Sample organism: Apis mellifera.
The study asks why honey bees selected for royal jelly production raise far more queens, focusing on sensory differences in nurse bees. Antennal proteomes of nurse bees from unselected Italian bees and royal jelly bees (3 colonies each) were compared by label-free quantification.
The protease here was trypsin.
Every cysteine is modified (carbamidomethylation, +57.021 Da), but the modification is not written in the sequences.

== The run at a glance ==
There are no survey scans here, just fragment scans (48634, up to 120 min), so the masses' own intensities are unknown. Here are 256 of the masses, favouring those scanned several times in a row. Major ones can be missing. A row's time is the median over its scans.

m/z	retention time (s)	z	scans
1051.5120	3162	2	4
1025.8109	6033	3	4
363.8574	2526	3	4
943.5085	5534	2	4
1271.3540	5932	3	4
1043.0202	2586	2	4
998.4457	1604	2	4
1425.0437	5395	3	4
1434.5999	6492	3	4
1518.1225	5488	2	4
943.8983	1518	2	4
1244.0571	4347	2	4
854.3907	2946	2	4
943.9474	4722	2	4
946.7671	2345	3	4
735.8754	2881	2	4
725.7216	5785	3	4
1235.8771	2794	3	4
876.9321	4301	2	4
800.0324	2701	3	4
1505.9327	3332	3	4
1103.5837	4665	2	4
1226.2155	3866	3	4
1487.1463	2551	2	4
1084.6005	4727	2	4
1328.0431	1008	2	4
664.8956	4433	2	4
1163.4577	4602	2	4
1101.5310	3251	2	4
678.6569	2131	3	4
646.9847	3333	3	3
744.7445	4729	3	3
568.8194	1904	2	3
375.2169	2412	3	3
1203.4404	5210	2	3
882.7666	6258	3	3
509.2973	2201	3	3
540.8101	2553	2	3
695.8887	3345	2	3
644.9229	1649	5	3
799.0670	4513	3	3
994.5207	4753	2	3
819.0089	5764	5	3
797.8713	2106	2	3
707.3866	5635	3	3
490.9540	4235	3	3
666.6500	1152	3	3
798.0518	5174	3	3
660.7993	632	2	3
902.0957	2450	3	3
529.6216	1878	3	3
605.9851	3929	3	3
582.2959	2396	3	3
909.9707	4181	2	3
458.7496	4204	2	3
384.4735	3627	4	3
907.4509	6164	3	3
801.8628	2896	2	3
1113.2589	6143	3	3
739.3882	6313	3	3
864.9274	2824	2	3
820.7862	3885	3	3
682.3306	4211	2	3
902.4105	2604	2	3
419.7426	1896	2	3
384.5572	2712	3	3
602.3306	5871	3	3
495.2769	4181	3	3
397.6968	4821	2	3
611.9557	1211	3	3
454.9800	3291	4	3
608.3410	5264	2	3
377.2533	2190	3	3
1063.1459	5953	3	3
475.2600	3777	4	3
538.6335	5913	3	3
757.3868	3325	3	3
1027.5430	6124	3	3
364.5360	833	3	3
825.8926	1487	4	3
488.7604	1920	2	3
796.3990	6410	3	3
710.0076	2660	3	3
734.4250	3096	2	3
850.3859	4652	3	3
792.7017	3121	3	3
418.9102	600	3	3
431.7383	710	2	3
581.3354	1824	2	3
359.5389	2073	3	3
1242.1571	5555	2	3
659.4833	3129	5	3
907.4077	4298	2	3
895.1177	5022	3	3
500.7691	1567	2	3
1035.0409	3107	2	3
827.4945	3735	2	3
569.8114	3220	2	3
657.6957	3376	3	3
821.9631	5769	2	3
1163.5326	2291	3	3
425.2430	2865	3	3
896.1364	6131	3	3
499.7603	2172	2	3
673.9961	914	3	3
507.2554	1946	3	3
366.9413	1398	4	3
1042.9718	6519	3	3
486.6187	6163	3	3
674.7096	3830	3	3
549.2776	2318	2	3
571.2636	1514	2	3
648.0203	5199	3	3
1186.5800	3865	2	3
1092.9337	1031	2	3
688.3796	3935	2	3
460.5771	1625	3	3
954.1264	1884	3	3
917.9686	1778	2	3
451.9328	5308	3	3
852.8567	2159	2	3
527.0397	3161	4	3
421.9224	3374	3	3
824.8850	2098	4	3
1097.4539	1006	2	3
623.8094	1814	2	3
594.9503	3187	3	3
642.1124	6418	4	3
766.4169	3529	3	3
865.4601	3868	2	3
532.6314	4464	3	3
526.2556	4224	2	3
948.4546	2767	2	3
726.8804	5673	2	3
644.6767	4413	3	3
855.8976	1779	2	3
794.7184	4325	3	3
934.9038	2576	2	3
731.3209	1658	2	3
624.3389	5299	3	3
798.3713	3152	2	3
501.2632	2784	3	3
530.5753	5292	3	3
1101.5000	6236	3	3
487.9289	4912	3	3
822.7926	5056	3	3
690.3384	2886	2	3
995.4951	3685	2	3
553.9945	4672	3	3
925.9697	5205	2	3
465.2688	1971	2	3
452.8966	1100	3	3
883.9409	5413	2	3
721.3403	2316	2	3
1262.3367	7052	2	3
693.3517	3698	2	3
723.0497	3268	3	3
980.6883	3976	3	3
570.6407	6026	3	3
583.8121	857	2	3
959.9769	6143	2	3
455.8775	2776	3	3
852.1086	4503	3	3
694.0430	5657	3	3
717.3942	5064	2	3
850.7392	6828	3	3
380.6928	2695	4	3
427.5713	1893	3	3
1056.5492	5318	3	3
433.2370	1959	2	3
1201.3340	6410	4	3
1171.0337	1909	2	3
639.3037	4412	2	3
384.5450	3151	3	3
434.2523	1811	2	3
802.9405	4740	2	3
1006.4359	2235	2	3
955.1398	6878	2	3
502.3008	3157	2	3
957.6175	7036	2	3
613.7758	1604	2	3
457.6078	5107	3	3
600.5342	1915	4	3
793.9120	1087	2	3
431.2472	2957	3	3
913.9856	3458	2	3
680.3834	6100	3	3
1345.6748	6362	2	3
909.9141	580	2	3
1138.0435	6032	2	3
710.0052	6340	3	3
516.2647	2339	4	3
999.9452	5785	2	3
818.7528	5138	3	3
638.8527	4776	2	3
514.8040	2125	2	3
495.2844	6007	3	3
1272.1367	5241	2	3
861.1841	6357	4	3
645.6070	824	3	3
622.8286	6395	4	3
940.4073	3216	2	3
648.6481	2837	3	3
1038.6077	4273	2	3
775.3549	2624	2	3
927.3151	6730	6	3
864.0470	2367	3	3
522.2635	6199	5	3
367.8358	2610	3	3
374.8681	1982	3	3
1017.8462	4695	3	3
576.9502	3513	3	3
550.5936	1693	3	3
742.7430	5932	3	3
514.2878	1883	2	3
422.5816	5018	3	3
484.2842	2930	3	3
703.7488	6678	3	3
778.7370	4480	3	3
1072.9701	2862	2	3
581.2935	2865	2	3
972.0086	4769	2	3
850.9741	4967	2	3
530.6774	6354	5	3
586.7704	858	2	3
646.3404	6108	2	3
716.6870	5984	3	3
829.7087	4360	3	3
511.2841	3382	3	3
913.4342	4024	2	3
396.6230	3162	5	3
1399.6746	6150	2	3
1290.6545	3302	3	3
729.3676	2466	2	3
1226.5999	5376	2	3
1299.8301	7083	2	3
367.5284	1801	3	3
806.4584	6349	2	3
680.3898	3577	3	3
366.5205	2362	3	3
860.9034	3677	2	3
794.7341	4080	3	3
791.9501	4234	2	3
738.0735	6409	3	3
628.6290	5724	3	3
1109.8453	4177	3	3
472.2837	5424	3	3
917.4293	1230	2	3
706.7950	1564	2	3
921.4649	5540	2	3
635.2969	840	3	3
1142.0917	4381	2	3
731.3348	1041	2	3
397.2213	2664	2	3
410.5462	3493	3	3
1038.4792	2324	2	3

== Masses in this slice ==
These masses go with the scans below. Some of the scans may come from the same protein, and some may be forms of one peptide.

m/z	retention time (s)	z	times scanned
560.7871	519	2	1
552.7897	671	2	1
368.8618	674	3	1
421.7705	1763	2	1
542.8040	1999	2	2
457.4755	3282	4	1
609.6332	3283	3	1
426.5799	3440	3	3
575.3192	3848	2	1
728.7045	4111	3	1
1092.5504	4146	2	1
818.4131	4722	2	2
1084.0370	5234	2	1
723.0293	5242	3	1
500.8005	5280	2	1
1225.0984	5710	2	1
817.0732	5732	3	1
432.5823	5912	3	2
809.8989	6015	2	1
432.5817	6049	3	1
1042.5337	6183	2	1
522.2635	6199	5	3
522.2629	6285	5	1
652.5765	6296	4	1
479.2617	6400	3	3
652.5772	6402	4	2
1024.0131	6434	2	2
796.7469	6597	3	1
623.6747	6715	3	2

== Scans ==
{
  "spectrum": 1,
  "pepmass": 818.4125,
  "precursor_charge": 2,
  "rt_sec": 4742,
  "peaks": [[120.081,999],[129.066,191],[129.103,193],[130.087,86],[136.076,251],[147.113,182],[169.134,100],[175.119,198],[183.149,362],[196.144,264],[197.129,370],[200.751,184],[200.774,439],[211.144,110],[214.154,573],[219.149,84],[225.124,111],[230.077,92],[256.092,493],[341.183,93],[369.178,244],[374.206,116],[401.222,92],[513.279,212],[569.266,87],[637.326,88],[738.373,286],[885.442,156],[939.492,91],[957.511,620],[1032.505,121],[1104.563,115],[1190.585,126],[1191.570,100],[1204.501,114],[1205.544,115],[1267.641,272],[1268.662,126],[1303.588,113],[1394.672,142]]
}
Labelled peaks:
120.081  F immonium
129.103  y1-H2O
130.087  y1-NH3
136.076  Y immonium
147.113  y1
214.154  a2
225.124  b2-NH3
637.326  y5
738.373  y6
885.442  y7
1032.505  y8
1190.585  y10
1394.672  y12
Assignment: QIGFGTFFTYNNVK
Confidence: 99%

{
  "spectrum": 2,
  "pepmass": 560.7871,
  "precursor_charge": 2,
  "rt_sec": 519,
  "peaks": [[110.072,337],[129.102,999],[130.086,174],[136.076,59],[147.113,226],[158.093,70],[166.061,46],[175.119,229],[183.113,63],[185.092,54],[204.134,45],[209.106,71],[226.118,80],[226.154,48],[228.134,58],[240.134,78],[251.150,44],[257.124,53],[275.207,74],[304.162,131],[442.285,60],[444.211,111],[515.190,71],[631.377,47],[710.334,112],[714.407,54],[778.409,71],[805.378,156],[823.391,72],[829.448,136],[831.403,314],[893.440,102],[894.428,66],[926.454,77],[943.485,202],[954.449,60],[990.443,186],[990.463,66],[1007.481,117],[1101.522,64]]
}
Labelled peaks:
129.102  y1-H2O
130.086  y1-NH3
147.113  y1
228.134  b2
275.207  y2
631.377  y5
778.409  y6
893.440  y7
943.485  y8-CH4SO
990.463  y8-NH3
1007.481  y8
Assignment: INDM[+15.9949]NELKK
Confidence: 99%

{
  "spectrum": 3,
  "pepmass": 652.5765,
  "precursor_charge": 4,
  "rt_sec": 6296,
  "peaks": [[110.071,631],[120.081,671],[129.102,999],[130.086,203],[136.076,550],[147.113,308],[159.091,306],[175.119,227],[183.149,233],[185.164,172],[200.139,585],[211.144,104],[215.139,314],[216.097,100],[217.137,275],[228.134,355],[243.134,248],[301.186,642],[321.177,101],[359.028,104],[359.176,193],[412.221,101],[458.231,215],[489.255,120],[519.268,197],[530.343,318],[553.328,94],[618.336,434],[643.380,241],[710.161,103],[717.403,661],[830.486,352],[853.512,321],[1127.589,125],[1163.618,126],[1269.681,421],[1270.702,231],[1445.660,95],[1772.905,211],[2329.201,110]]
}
Labelled peaks:
110.071  H immonium
120.081  F immonium
129.102  y1-H2O
130.086  y1-NH3
136.076  Y immonium
147.113  y1
216.097  b2
321.177  y3
359.176  y6-NH3^2
458.231  y4
1163.618  y10
1772.905  y15
Assignment: TNTEFKNPIFDHTTNLYLHSSK
Confidence: 90%

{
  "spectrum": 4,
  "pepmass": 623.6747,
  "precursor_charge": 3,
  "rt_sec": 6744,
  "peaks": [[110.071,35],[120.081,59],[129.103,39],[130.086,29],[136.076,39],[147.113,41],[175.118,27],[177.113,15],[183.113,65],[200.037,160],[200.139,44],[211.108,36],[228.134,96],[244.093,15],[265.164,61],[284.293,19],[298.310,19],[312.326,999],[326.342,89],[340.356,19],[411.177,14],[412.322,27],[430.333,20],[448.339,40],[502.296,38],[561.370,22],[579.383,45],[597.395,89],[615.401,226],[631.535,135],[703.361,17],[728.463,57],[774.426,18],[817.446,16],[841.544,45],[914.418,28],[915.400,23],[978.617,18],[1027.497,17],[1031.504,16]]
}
Labelled peaks:
110.071  H immonium
120.081  F immonium
129.103  y1-H2O
130.086  y1-NH3
147.113  y1
200.139  a2
211.108  b2-NH3
228.134  b2
502.296  y4
728.463  y6
841.544  y7
978.617  y8
Assignment: LNLDQFCHLLINQLK
Confidence: 90%

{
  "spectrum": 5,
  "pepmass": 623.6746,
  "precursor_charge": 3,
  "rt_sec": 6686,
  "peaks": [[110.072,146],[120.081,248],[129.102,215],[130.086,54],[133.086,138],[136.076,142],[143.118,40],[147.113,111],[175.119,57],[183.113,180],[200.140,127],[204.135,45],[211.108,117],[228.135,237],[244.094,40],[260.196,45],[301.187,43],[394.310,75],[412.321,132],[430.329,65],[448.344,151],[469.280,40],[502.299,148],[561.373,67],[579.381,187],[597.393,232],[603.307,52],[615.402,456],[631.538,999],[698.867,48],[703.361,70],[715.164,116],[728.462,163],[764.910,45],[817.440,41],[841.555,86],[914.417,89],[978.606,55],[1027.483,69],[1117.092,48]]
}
The same precursor as scan 4. Shared peaks include that scan's b2, y1, y4, y6, y7 and y8.
Labelled peaks:
110.072  H immonium
120.081  F immonium
129.102  y1-H2O
130.086  y1-NH3
147.113  y1
200.140  a2
211.108  b2-NH3
228.135  b2
260.196  y2
469.280  internal-LINQ
502.299  y4
698.867  y11-NH3^2
728.462  y6
764.910  y12^2
841.555  y7
978.606  y8
Assignment: LNLDQFCHLLINQLK
Confidence: 99%

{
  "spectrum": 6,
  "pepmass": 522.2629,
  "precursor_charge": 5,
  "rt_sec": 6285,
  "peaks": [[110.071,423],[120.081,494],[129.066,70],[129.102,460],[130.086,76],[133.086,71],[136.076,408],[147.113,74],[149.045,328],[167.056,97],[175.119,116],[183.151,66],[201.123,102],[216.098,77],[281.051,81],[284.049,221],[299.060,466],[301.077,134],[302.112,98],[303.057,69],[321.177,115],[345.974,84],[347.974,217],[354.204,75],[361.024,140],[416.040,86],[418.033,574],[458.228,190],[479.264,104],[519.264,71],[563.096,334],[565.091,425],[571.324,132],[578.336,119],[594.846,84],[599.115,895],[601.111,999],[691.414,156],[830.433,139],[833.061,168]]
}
Same neutral mass as scan 3, in a different charge state and at about the same time. Shared peaks include that scan's b2, y1 and y3.
Labelled peaks:
110.071  H immonium
120.081  F immonium
129.102  y1-H2O
130.086  y1-NH3
136.076  Y immonium
147.113  y1
216.098  b2
321.177  y3
571.324  y5
830.433  y7-NH3
Assignment: TNTEFKNPIFDHTTNLYLHSSK
Confidence: 60%

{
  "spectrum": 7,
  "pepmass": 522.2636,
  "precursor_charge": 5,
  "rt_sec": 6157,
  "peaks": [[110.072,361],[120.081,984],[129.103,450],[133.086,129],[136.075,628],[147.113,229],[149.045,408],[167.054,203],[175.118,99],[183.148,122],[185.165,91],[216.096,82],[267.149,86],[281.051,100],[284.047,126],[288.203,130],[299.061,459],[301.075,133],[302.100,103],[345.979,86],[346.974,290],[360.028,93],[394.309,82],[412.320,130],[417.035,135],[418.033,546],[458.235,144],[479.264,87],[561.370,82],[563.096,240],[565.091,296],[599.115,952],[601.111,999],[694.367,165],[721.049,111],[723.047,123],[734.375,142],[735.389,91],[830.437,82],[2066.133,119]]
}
Same neutral mass as scan 3, at another charge, but 2 min earlier. Recurring here: scan 3's b2, y1 and y4.
Labelled peaks:
110.072  H immonium
120.081  F immonium
129.103  y1-H2O
136.075  Y immonium
147.113  y1
216.096  b2
458.235  y4
734.375  y6
830.437  y7-NH3
Assignment: TNTEFKNPIFDHTTNLYLHSSK
Confidence: 60%

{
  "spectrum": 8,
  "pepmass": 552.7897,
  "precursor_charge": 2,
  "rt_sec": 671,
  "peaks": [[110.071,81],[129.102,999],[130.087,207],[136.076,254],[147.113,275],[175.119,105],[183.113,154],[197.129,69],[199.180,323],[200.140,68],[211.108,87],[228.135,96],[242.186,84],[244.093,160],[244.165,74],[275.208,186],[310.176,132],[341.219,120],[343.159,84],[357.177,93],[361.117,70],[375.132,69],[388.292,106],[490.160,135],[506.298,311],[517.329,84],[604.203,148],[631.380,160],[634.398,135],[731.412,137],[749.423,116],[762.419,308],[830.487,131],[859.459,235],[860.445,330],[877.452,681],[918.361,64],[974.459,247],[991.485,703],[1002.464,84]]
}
Against scan 2, the neutral mass is about 15.99 Da lighter. Shared peaks include that scan's b2, y1, y2 and y5. Shifted by that mass: that scan's y6 to 762.419, y7 to 877.452, y8 to 991.485.
Labelled peaks:
129.102  y1-H2O
130.087  y1-NH3
147.113  y1
200.140  a2
211.108  b2-NH3
228.135  b2
242.186  internal-LK
244.093  internal-NE
275.208  y2
343.159  b3
357.177  internal-NEL
361.117  internal-NDM
375.132  internal-MNE
388.292  y3
490.160  internal-DMNE
517.329  y4
631.380  y5
762.419  y6
877.452  y7
974.459  y8-NH3
991.485  y8
Assignment: INDMNELKK
Confidence: 99%

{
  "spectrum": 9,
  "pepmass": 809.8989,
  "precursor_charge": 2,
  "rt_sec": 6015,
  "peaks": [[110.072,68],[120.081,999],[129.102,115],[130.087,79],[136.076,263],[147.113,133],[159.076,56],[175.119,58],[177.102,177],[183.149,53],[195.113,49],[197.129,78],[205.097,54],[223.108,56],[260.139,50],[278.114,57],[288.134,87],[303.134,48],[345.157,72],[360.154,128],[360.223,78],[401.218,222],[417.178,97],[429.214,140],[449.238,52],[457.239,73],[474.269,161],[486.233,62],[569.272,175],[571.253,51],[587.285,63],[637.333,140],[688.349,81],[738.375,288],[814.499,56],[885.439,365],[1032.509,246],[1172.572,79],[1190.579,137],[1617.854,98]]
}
Relative to scan 1, the neutral mass is about 17.03 Da lighter. The peaks in common include that scan's y1, y5, y6, y7, y8 and y10.
Labelled peaks:
120.081  F immonium
129.102  y1-H2O
130.087  y1-NH3
136.076  Y immonium
147.113  y1
159.076  internal-GT
177.102  internal-GF-CO
197.129  a2
205.097  internal-GF
278.114  internal-YN
360.223  y3
401.218  a4
429.214  b4
457.239  y4-NH3
474.269  y4
486.233  b5
569.272  b6-H2O
587.285  b6
637.333  y5
738.375  y6
885.439  y7
1032.509  y8
1172.572  y10-H2O
1190.579  y10
Assignment: [-17.0265]-QIGFGTFFTYNNVK
Confidence: 99%

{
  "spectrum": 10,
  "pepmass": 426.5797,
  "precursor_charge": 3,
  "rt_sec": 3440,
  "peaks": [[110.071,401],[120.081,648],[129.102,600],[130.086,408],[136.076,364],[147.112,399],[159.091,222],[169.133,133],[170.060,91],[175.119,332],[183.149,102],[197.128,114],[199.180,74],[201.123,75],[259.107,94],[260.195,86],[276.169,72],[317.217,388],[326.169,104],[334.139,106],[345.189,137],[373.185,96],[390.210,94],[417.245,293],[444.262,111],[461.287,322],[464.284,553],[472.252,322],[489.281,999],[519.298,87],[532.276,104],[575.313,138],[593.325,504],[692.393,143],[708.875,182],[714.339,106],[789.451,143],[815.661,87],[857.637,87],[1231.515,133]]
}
Labelled peaks:
120.081  F immonium
129.102  y1-H2O
130.086  y1-NH3
147.112  y1
169.133  internal-VP-CO
197.128  internal-VP
260.195  y2
276.169  b2
317.217  y3
326.169  internal-PVE
334.139  internal-EFG
373.185  b3-NH3
390.210  b3
461.287  a4
464.284  y4
472.252  b4-NH3
489.281  b4
575.313  y10^2
593.325  y5
692.393  y6
789.451  y7
Assignment: KFNVPVEFGLK
Confidence: 99%

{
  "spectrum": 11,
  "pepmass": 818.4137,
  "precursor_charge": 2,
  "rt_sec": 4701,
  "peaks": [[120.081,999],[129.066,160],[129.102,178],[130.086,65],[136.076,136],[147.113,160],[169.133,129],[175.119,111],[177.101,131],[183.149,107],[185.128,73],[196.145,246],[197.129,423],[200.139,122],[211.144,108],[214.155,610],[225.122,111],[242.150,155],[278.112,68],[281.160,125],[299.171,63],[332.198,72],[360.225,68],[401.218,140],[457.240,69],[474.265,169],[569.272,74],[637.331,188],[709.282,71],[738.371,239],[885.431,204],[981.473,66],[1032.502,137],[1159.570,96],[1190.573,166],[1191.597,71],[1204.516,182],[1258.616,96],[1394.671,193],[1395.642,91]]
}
The same precursor as scan 1. Recurring here: that scan's y1, y5, y6, y7, y8, y10 and y12.
Labelled peaks:
120.081  F immonium
129.102  y1-H2O
130.086  y1-NH3
136.076  Y immonium
147.113  y1
214.155  a2
225.122  b2-NH3
242.150  b2
278.112  internal-YN
281.160  b3-H2O
299.171  b3
360.225  y3
457.240  y4-NH3
474.265  y4
637.331  y5
738.371  y6
885.431  y7
981.473  b9-H2O
1032.502  y8
1190.573  y10
1394.671  y12
Assignment: QIGFGTFFTYNNVK
Confidence: 99%

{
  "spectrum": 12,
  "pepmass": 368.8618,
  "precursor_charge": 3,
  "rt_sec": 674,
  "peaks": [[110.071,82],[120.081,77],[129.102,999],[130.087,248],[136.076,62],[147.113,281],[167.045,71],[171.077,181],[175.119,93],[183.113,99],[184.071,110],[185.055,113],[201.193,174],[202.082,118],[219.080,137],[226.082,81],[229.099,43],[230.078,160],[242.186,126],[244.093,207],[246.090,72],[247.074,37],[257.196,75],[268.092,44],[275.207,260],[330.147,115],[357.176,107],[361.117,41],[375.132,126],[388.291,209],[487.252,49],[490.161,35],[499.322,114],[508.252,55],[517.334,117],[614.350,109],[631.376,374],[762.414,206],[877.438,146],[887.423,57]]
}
The same neutral mass as scan 8, in a different charge state and at about the same time. Recurring here: that scan's y1, y2, y3, y4, y5, y6 and y7.
Labelled peaks:
129.102  y1-H2O
130.087  y1-NH3
147.113  y1
257.196  y2-H2O
275.207  y2
357.176  internal-NEL
361.117  internal-NDM
375.132  internal-MNE
388.291  y3
490.161  internal-DMNE
499.322  y4-H2O
517.334  y4
614.350  y5-NH3
631.376  y5
762.414  y6
877.438  y7
Assignment: INDMNELKK
Confidence: 99%

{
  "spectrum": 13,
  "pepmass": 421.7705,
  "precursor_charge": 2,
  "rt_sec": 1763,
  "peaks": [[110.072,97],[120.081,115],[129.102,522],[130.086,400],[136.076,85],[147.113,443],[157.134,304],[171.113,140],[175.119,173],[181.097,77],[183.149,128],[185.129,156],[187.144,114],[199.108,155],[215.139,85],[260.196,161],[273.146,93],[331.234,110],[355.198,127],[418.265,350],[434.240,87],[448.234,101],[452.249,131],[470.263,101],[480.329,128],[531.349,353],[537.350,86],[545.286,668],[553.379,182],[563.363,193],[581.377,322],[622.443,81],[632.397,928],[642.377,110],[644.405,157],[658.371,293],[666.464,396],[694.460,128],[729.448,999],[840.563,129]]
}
Labelled peaks:
129.102  y1-H2O
130.086  y1-NH3
147.113  y1
157.134  internal-AL-CO
171.113  internal-PT-CO
181.097  internal-PT-H2O
183.149  a2
185.129  internal-AL
187.144  internal-TI-CO
199.108  internal-PT
215.139  internal-TI
260.196  y2
331.234  y3
418.265  y4
470.263  internal-PTISA
531.349  y5
632.397  y6
729.448  y7
Assignment: LPTISALK
Confidence: 99%

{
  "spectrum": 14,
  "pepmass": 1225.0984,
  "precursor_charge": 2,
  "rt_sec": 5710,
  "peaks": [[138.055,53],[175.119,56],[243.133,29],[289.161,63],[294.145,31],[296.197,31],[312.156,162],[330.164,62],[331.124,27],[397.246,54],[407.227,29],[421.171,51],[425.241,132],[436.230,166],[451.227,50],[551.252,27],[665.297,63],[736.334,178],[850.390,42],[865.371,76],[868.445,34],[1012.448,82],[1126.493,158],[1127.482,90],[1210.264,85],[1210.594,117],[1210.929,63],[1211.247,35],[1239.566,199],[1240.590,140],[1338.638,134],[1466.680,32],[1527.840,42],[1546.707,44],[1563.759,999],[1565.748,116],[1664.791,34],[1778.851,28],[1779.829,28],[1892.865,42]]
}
Labelled peaks:
175.119  y1
243.133  b2
289.161  y2
312.156  b3-H2O
330.164  b3
331.124  internal-DNT
425.241  b4-H2O
436.230  y3
551.252  y4
665.297  y5
736.334  y6
865.371  y7
868.445  b8-H2O
1012.448  y8
1126.493  y9
1239.566  y10
1338.638  y11
1466.680  y12
1546.707  y13-NH3
1563.759  y13
1664.791  y14
1778.851  y15
Assignment: ELSLLDNTPQVLNFEANDFNR
Confidence: 99%

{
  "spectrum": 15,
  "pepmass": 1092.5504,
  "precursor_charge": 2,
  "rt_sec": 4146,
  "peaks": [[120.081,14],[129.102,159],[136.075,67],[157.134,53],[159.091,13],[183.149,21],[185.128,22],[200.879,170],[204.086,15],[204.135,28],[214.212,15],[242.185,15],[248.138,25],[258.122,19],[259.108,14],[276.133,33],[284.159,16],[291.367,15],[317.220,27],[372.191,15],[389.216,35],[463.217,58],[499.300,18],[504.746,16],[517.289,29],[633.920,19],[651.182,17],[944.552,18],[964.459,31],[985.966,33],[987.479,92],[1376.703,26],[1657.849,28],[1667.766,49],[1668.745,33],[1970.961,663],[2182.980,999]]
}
Labelled peaks:
120.081  F immonium
129.102  y1-H2O
136.075  Y immonium
204.135  y2
248.138  a2
258.122  b2-H2O
259.108  b2-NH3
276.133  b2
317.220  y3
372.191  b3-NH3
389.216  b3
499.300  b4-H2O
517.289  y5
1667.766  y15
Assignment: QFLKPDFGYNTENIAELGK
Confidence: 90%

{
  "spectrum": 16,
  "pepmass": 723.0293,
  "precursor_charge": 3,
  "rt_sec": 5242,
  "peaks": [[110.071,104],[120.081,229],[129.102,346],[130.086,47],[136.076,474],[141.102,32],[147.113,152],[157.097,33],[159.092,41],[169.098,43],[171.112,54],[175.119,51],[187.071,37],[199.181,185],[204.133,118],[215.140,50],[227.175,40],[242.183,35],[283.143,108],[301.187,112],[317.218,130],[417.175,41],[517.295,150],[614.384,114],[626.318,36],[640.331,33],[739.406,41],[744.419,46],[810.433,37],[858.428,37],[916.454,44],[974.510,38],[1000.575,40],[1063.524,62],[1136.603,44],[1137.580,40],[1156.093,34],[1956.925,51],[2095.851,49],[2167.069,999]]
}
Against scan 15, the neutral mass is about 17.02 Da lighter. The peaks in common include that scan's y2, y3 and y5.
Labelled peaks:
120.081  F immonium
129.102  y1-H2O
130.086  y1-NH3
136.076  Y immonium
147.113  y1
204.133  y2
317.218  y3
417.175  internal-PDFG
517.295  y5
626.318  y11^2
744.419  y7
916.454  b8
974.510  y9
2167.069  p
Assignment: [-17.0265]-QFLKPDFGYNTENIAELGK
Confidence: 90%

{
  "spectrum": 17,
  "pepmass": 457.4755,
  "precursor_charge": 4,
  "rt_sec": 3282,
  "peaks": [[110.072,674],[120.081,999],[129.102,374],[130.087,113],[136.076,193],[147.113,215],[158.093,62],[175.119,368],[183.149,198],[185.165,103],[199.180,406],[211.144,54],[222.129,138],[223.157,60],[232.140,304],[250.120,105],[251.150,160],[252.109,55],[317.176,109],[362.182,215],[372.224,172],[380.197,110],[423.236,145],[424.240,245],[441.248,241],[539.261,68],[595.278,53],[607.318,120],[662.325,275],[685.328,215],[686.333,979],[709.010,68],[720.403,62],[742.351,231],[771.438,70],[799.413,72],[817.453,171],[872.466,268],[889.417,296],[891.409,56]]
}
Labelled peaks:
110.072  H immonium
120.081  F immonium
158.093  y1-NH3
175.119  y1
232.140  y2
252.109  internal-GGH
372.224  b4
595.278  y5
742.351  y6
889.417  y7
Assignment: KSGVVTDGGHFFTFDGR
Confidence: 90%

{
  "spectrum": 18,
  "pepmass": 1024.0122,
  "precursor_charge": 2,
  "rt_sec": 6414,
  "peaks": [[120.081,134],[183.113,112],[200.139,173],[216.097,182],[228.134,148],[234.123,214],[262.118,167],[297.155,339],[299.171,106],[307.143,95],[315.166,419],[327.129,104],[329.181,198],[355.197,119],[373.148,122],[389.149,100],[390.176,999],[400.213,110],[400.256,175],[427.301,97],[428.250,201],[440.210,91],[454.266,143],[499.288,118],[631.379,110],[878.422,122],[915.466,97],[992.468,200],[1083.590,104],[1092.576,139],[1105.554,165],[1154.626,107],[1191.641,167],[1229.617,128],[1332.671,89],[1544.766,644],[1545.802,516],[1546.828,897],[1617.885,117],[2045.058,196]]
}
Labelled peaks:
120.081  F immonium
234.123  a2
262.118  b2
297.155  internal-LNS-H2O
307.143  y2
315.166  internal-LNS
327.129  internal-PDN
373.148  b3-NH3
390.176  b3
428.250  internal-ILNS
440.210  internal-IPDN
878.422  y7
992.468  y8
1105.554  y9
1332.671  y11
1544.766  y13
Assignment: NFQIPDNILNSLEELCK
Confidence: 99%

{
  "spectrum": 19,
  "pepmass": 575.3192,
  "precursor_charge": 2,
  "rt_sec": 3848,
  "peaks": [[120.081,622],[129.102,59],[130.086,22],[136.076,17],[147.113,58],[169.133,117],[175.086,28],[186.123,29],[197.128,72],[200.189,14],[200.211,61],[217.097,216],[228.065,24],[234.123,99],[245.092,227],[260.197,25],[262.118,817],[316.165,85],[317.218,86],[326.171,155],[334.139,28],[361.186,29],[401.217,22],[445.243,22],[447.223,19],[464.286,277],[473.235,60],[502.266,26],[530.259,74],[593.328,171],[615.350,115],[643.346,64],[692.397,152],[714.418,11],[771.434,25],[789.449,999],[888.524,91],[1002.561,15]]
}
Compared with scan 10, the neutral mass is about 128.09 Da lighter. Recurring here: scan 10's y1, y2, y3, y4, y5, y6 and y7. Moved by the same mass: scan 10's b3 to 262.118 (b2 here), b4 to 361.186 (b3 here).
Labelled peaks:
120.081  F immonium
129.102  y1-H2O
130.086  y1-NH3
147.113  y1
169.133  internal-VP-CO
197.128  internal-VP
234.123  a2
245.092  b2-NH3
260.197  y2
262.118  b2
317.218  y3
326.171  internal-PVE
334.139  internal-EFG
361.186  b3
447.223  internal-EFGL
464.286  y4
530.259  internal-PVEFG
593.328  y5
643.346  internal-PVEFGL
692.397  y6
771.434  y7-H2O
789.449  y7
888.524  y8
1002.561  y9
Assignment: FNVPVEFGLK
Confidence: 99%

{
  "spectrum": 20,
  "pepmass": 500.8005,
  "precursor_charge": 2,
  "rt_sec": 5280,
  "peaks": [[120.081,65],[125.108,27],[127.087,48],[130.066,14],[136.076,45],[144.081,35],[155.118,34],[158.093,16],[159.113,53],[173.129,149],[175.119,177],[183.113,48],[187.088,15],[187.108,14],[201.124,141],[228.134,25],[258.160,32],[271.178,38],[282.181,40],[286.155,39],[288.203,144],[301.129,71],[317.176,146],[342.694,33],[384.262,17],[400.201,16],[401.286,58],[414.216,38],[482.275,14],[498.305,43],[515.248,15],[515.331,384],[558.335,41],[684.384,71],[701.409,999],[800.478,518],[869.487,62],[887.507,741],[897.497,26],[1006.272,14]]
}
Labelled peaks:
158.093  y1-NH3
159.113  internal-SV-CO
173.129  a2
175.119  y1
183.113  b2-H2O
187.108  internal-SV
201.124  b2
228.134  internal-NL
258.160  internal-VW-CO
271.178  y2-NH3
282.181  b3-H2O
286.155  internal-VW
288.203  y2
301.129  internal-WN
342.694  y5-NH3^2
384.262  y3-NH3
400.201  internal-VWN
401.286  y3
414.216  internal-WNL
498.305  y4-NH3
515.331  y4
684.384  y5-NH3
701.409  y5
800.478  y6
887.507  y7
Assignment: LSVWNLLR
Confidence: 99%

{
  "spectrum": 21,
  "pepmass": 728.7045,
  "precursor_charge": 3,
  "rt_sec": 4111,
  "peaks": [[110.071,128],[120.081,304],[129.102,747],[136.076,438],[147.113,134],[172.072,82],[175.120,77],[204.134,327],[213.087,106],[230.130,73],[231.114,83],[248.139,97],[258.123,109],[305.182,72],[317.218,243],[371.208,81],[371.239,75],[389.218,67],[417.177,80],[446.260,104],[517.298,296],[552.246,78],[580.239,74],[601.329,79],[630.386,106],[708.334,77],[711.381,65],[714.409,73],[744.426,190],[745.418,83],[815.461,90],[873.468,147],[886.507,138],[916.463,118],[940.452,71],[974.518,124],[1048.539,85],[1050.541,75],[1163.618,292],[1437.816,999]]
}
The same neutral mass as scan 15, in a different charge state. The peaks in common include scan 15's b3, y2, y3 and y5.
Labelled peaks:
120.081  F immonium
129.102  y1-H2O
136.076  Y immonium
147.113  y1
204.134  y2
213.087  internal-PD
248.139  a2
258.123  b2-H2O
317.218  y3
371.208  b3-H2O
389.218  b3
417.177  internal-PDFG
446.260  y4
517.298  y5
580.239  internal-PDFGY
630.386  y6
711.381  b6-H2O
744.426  y7
873.468  y8
916.463  b8-NH3
974.518  y9
Assignment: QFLKPDFGYNTENIAELGK
Confidence: 99%

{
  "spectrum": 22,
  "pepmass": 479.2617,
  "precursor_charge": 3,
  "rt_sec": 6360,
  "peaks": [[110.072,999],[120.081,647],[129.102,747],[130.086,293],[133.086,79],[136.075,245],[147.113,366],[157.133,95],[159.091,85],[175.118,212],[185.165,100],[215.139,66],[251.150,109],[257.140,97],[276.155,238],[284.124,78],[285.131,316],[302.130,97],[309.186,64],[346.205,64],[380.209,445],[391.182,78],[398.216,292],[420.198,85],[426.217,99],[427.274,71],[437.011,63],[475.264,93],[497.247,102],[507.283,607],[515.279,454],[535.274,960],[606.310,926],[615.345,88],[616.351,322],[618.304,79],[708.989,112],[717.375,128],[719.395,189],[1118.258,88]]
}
Labelled peaks:
110.072  H immonium
120.081  F immonium
129.102  y1-H2O
130.086  y1-NH3
147.113  y1
251.150  b2
257.140  internal-FH-CO
276.155  y2
285.131  internal-FH
380.209  b3-H2O
391.182  y3
398.216  b3
507.283  a4
535.274  b4
606.310  b5
618.304  y5
717.375  y6
719.395  b6
Assignment: HLFHALVNLDEK
Confidence: 99%

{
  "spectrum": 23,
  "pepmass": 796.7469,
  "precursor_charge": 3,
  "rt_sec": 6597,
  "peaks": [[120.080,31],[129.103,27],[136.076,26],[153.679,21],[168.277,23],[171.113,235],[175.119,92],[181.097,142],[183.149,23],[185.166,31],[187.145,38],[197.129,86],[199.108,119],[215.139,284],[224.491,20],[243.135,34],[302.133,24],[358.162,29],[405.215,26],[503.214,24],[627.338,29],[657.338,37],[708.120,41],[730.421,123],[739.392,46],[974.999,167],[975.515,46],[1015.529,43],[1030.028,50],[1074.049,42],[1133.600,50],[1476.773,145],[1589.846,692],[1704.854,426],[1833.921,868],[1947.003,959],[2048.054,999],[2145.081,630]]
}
Labelled peaks:
120.080  F immonium
136.076  Y immonium
171.113  internal-PT-CO
175.119  y1
181.097  internal-PT-H2O
199.108  internal-PT
215.139  a2
243.135  b2
358.162  internal-LED
730.421  y6
1015.529  y16-H2O^2
1133.600  y9-NH3
1476.773  y11
1589.846  y12
1833.921  y14
1947.003  y15
2048.054  y16
2145.081  y17
Assignment: ELPTLEDLYYTYRPTPLFR picked at isotope +1
Confidence: 99%

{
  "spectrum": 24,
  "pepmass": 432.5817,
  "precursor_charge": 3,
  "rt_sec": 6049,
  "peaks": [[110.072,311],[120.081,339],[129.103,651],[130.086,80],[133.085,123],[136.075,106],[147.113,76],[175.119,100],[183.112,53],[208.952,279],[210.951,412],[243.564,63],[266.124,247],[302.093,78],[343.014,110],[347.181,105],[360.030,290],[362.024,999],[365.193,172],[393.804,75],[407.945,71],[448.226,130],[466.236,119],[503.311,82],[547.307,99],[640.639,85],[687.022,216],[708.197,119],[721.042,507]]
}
Labelled peaks:
110.072  H immonium
129.103  y1-H2O
130.086  y1-NH3
147.113  y1
266.124  b2
347.181  b3-H2O
365.193  b3
448.226  b4-H2O
466.236  b4
503.311  y4
547.307  b5-H2O
Assignment: HQVTVEVDLKK
Confidence: 99%

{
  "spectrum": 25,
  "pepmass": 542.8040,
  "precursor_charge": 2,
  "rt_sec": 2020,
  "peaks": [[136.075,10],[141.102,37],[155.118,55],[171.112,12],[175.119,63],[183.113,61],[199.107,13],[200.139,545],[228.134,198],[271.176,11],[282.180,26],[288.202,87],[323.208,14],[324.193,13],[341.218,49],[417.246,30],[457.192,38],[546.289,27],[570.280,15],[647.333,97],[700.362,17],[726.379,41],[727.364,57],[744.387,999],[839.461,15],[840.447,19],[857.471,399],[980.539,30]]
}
Labelled peaks:
171.112  internal-PT-CO
175.119  y1
199.107  internal-PT
200.139  a2
228.134  b2
271.176  y2-NH3
288.202  y2
323.208  b3-H2O
324.193  b3-NH3
341.218  b3
417.246  y3
457.192  internal-PTEE
546.289  y4
570.280  internal-PTEEL
647.333  y5
726.379  y6-H2O
727.364  y6-NH3
744.387  y6
839.461  y7-H2O
840.447  y7-NH3
857.471  y7
Assignment: NILPTEELR
Confidence: 99%

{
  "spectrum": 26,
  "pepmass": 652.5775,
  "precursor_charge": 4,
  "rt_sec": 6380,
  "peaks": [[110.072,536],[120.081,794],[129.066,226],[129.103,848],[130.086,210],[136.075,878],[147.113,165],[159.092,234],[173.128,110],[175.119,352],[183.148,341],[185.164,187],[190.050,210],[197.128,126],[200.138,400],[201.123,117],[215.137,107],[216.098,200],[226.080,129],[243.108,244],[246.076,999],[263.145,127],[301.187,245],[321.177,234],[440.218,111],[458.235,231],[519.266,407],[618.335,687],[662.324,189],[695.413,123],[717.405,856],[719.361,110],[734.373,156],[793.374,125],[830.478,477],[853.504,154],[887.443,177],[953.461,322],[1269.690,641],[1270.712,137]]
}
The same precursor as scan 3. The peaks in common include that scan's b2, y1, y3 and y4.
Labelled peaks:
110.072  H immonium
120.081  F immonium
129.103  y1-H2O
130.086  y1-NH3
136.075  Y immonium
147.113  y1
216.098  b2
321.177  y3
458.235  y4
Assignment: TNTEFKNPIFDHTTNLYLHSSK
Confidence: 60%
Likely also present: NQGFIKPGDAVIVVTGWR (3+, m/z 653.03): y1 175.119, b2 243.108, y4 519.266, y5 618.335, y6 717.405, y12 1269.690

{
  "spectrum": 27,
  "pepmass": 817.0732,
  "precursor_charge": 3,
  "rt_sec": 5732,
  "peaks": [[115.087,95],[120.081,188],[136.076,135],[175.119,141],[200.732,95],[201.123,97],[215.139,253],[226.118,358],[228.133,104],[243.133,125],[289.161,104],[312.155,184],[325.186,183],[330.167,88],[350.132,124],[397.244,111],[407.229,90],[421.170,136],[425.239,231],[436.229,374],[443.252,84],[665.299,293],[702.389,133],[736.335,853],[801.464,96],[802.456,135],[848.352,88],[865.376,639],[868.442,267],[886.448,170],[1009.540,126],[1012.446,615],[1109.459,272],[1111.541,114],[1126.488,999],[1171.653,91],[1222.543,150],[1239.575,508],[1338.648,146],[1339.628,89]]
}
Same neutral mass as scan 14, at another charge and at about the same time. Recurring here: scan 14's y3, y5, y6, y7, y8, y9, y10 and y11.
Labelled peaks:
120.081  F immonium
175.119  y1
201.123  internal-LS
215.139  a2
226.118  internal-PQ
228.133  internal-QV
243.133  b2
289.161  y2
312.155  b3-H2O
325.186  internal-PQV
330.167  b3
425.239  b4-H2O
436.229  y3
443.252  b4
665.299  y5
736.335  y6
848.352  y7-NH3
865.376  y7
868.442  b8-H2O
886.448  b8
1012.446  y8
1109.459  y9-NH3
1126.488  y9
1222.543  y10-NH3
1239.575  y10
1338.648  y11
Assignment: ELSLLDNTPQVLNFEANDFNR
Confidence: 99%

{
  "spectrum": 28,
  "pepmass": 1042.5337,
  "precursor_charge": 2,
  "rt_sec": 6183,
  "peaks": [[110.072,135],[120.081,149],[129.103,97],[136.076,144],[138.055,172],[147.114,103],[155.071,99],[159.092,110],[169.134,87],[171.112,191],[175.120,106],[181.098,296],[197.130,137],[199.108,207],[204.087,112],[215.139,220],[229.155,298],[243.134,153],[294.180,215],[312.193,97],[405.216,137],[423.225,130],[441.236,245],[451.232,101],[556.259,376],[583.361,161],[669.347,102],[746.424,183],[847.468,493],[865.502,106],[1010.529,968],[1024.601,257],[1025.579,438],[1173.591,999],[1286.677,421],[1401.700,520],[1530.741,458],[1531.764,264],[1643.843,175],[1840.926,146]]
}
Labelled peaks:
136.076  Y immonium
171.112  internal-PT-CO
181.098  internal-PT-H2O
199.108  internal-PT
215.139  a2
229.155  y2
243.134  b2
312.193  a3
423.225  b4-H2O
441.236  b4
556.259  internal-PTLED
583.361  y5
669.347  internal-PTLEDL
746.424  y6
847.468  y7
1010.529  y8
1173.591  y9
1286.677  y10
1401.700  y11
1530.741  y12
1643.843  y13
Assignment: ELPTLEDLYYTYRPTPL
Confidence: 99%

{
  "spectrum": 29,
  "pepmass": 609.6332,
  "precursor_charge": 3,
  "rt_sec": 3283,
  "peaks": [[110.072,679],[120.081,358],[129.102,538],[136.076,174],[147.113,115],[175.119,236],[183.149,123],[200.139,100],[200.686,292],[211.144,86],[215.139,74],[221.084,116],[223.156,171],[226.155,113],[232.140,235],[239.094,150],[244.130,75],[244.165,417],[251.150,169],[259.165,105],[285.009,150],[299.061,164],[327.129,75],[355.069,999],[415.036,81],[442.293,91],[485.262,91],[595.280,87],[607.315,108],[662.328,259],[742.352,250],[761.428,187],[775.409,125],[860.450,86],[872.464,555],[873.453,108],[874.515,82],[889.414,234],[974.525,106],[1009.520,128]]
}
The same neutral mass as scan 17, in a different charge state and at about the same time. Shared peaks include that scan's y1, y2, y5, y6 and y7.
Labelled peaks:
110.072  H immonium
120.081  F immonium
175.119  y1
232.140  y2
244.130  internal-SGV
595.280  y5
742.352  y6
889.414  y7
Assignment: KSGVVTDGGHFFTFDGR
Confidence: 90%

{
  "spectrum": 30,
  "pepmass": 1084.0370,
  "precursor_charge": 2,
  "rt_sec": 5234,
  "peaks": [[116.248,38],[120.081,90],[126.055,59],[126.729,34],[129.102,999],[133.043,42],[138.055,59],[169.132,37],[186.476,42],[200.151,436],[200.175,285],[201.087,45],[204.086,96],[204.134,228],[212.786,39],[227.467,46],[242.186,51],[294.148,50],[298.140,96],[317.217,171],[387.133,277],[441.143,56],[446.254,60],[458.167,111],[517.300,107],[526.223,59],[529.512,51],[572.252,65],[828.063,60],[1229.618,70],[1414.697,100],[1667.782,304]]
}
The same neutral mass as scan 16, at another charge and at about the same time. Shared peaks include scan 16's y2, y3 and y5.
Labelled peaks:
120.081  F immonium
129.102  y1-H2O
204.134  y2
317.217  y3
446.254  y4
517.300  y5
1667.782  y15
Assignment: [-17.0265]-QFLKPDFGYNTENIAELGK
Confidence: 90%

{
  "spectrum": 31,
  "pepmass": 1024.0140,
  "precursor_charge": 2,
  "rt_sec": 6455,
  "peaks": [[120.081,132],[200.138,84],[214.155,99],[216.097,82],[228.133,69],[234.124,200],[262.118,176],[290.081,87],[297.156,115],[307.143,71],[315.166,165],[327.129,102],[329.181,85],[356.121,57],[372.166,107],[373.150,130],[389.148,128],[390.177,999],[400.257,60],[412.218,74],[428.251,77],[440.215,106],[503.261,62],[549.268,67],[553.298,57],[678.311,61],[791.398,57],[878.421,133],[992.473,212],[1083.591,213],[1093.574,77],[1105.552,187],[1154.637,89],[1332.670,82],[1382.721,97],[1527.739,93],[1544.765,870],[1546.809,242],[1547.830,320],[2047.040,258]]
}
The same precursor as scan 18. The peaks in common include scan 18's b2, b3, y2, y7, y8, y9, y11 and y13.
Labelled peaks:
120.081  F immonium
200.138  internal-NI-CO
228.133  internal-NI
234.124  a2
262.118  b2
297.156  internal-LNS-H2O
307.143  y2
315.166  internal-LNS
327.129  internal-PDN
372.166  b3-H2O
373.150  b3-NH3
390.177  b3
428.251  internal-ILNS
440.215  internal-IPDN
503.261  b4
549.268  y4
553.298  internal-PDNIL
678.311  y5
791.398  y6
878.421  y7
992.473  y8
1105.552  y9
1332.670  y11
1527.739  y13-NH3
1544.765  y13
Assignment: NFQIPDNILNSLEELCK
Confidence: 99%

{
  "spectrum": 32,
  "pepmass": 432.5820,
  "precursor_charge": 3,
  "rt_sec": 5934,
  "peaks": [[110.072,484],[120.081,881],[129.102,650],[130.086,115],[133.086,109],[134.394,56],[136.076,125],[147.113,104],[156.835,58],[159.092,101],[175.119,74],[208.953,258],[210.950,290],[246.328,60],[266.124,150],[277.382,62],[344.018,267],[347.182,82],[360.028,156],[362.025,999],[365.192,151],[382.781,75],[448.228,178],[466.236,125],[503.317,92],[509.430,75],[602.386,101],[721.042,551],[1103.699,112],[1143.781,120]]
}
The same precursor as scan 24, but 2 min earlier. Shared peaks include scan 24's b2, b3, b4, y1 and y4.
Labelled peaks:
110.072  H immonium
129.102  y1-H2O
130.086  y1-NH3
147.113  y1
266.124  b2
347.182  b3-H2O
365.192  b3
448.228  b4-H2O
466.236  b4
503.317  y4
602.386  y5
Assignment: HQVTVEVDLKK
Confidence: 99%

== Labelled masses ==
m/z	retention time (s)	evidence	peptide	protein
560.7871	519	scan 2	INDM[+15.9949]NELKK	Apolipophorins (A0A7M7SQ18)
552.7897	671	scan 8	INDMNELKK	Apolipophorins (A0A7M7SQ18)
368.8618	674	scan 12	INDMNELKK	Apolipophorins (A0A7M7SQ18)
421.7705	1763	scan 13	LPTISALK	Apolipophorins (A0A7M7SQ18)
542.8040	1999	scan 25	NILPTEELR	Apolipophorins (A0A7M7SQ18)
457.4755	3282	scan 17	KSGVVTDGGHFFTFDGR	Apolipophorins (A0A7M7SQ18)
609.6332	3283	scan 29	KSGVVTDGGHFFTFDGR	Apolipophorins (A0A7M7SQ18)
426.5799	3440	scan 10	KFNVPVEFGLK	Apolipophorins (A0A7M7SQ18)
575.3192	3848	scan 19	FNVPVEFGLK	Apolipophorins (A0A7M7SQ18)
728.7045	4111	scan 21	QFLKPDFGYNTENIAELGK	Apolipophorins (A0A7M7SQ18)
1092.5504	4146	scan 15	QFLKPDFGYNTENIAELGK	Apolipophorins (A0A7M7SQ18)
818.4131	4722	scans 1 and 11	QIGFGTFFTYNNVK	Apolipophorins (A0A7M7SQ18)
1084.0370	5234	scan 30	[-17.0265]-QFLKPDFGYNTENIAELGK	Apolipophorins (A0A7M7SQ18)
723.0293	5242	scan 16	[-17.0265]-QFLKPDFGYNTENIAELGK	Apolipophorins (A0A7M7SQ18)
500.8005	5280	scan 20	LSVWNLLR	Apolipophorins (A0A7M7SQ18)
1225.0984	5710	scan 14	ELSLLDNTPQVLNFEANDFNR	Apolipophorins (A0A7M7SQ18)
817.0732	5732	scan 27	ELSLLDNTPQVLNFEANDFNR	Apolipophorins (A0A7M7SQ18)
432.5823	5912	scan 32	HQVTVEVDLKK	Apolipophorins (A0A7M7SQ18)
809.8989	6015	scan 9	[-17.0265]-QIGFGTFFTYNNVK	Apolipophorins (A0A7M7SQ18)
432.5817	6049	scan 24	HQVTVEVDLKK	Apolipophorins (A0A7M7SQ18)
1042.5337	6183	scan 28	ELPTLEDLYYTYRPTPL	Apolipophorins (A0A7M7SQ18)
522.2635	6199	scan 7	TNTEFKNPIFDHTTNLYLHSSK (uncertain)	Apolipophorins (A0A7M7SQ18), if the peptide is right
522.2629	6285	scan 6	TNTEFKNPIFDHTTNLYLHSSK (uncertain)	Apolipophorins (A0A7M7SQ18), if the peptide is right
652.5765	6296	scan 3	TNTEFKNPIFDHTTNLYLHSSK	Apolipophorins (A0A7M7SQ18)
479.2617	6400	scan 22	HLFHALVNLDEK	Apolipophorins (A0A7M7SQ18)
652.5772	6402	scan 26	TNTEFKNPIFDHTTNLYLHSSK (uncertain)	Apolipophorins (A0A7M7SQ18), if the peptide is right
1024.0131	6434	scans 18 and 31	NFQIPDNILNSLEELCK	Apolipophorins (A0A7M7SQ18)
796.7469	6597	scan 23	ELPTLEDLYYTYRPTPLFR picked at isotope +1	Apolipophorins (A0A7M7SQ18)
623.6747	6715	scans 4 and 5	LNLDQFCHLLINQLK	Apolipophorins (A0A7M7SQ18)

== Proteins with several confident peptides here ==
- Scans 1, 2, 3, 4, 5, 8, 9, 10, 11, 12, 13, 14, 15, 16, 17, 18, 19, 20, 21, 22, 23, 24, 25, 27, 28, 29, 30, 31 and 32: 17 peptides of Apolipophorins (LOC408961, A0A7M7SQ18). These scans cover residues 2083-2125, 2293-2306, 2353-2373, 2414-2444, 2645-2659, 2676-2692, 2696-2704, 2723-2731, 2773-2788 and 2791-2826 of its 3382 residues. Scans 6, 7 and 26 may belong here too.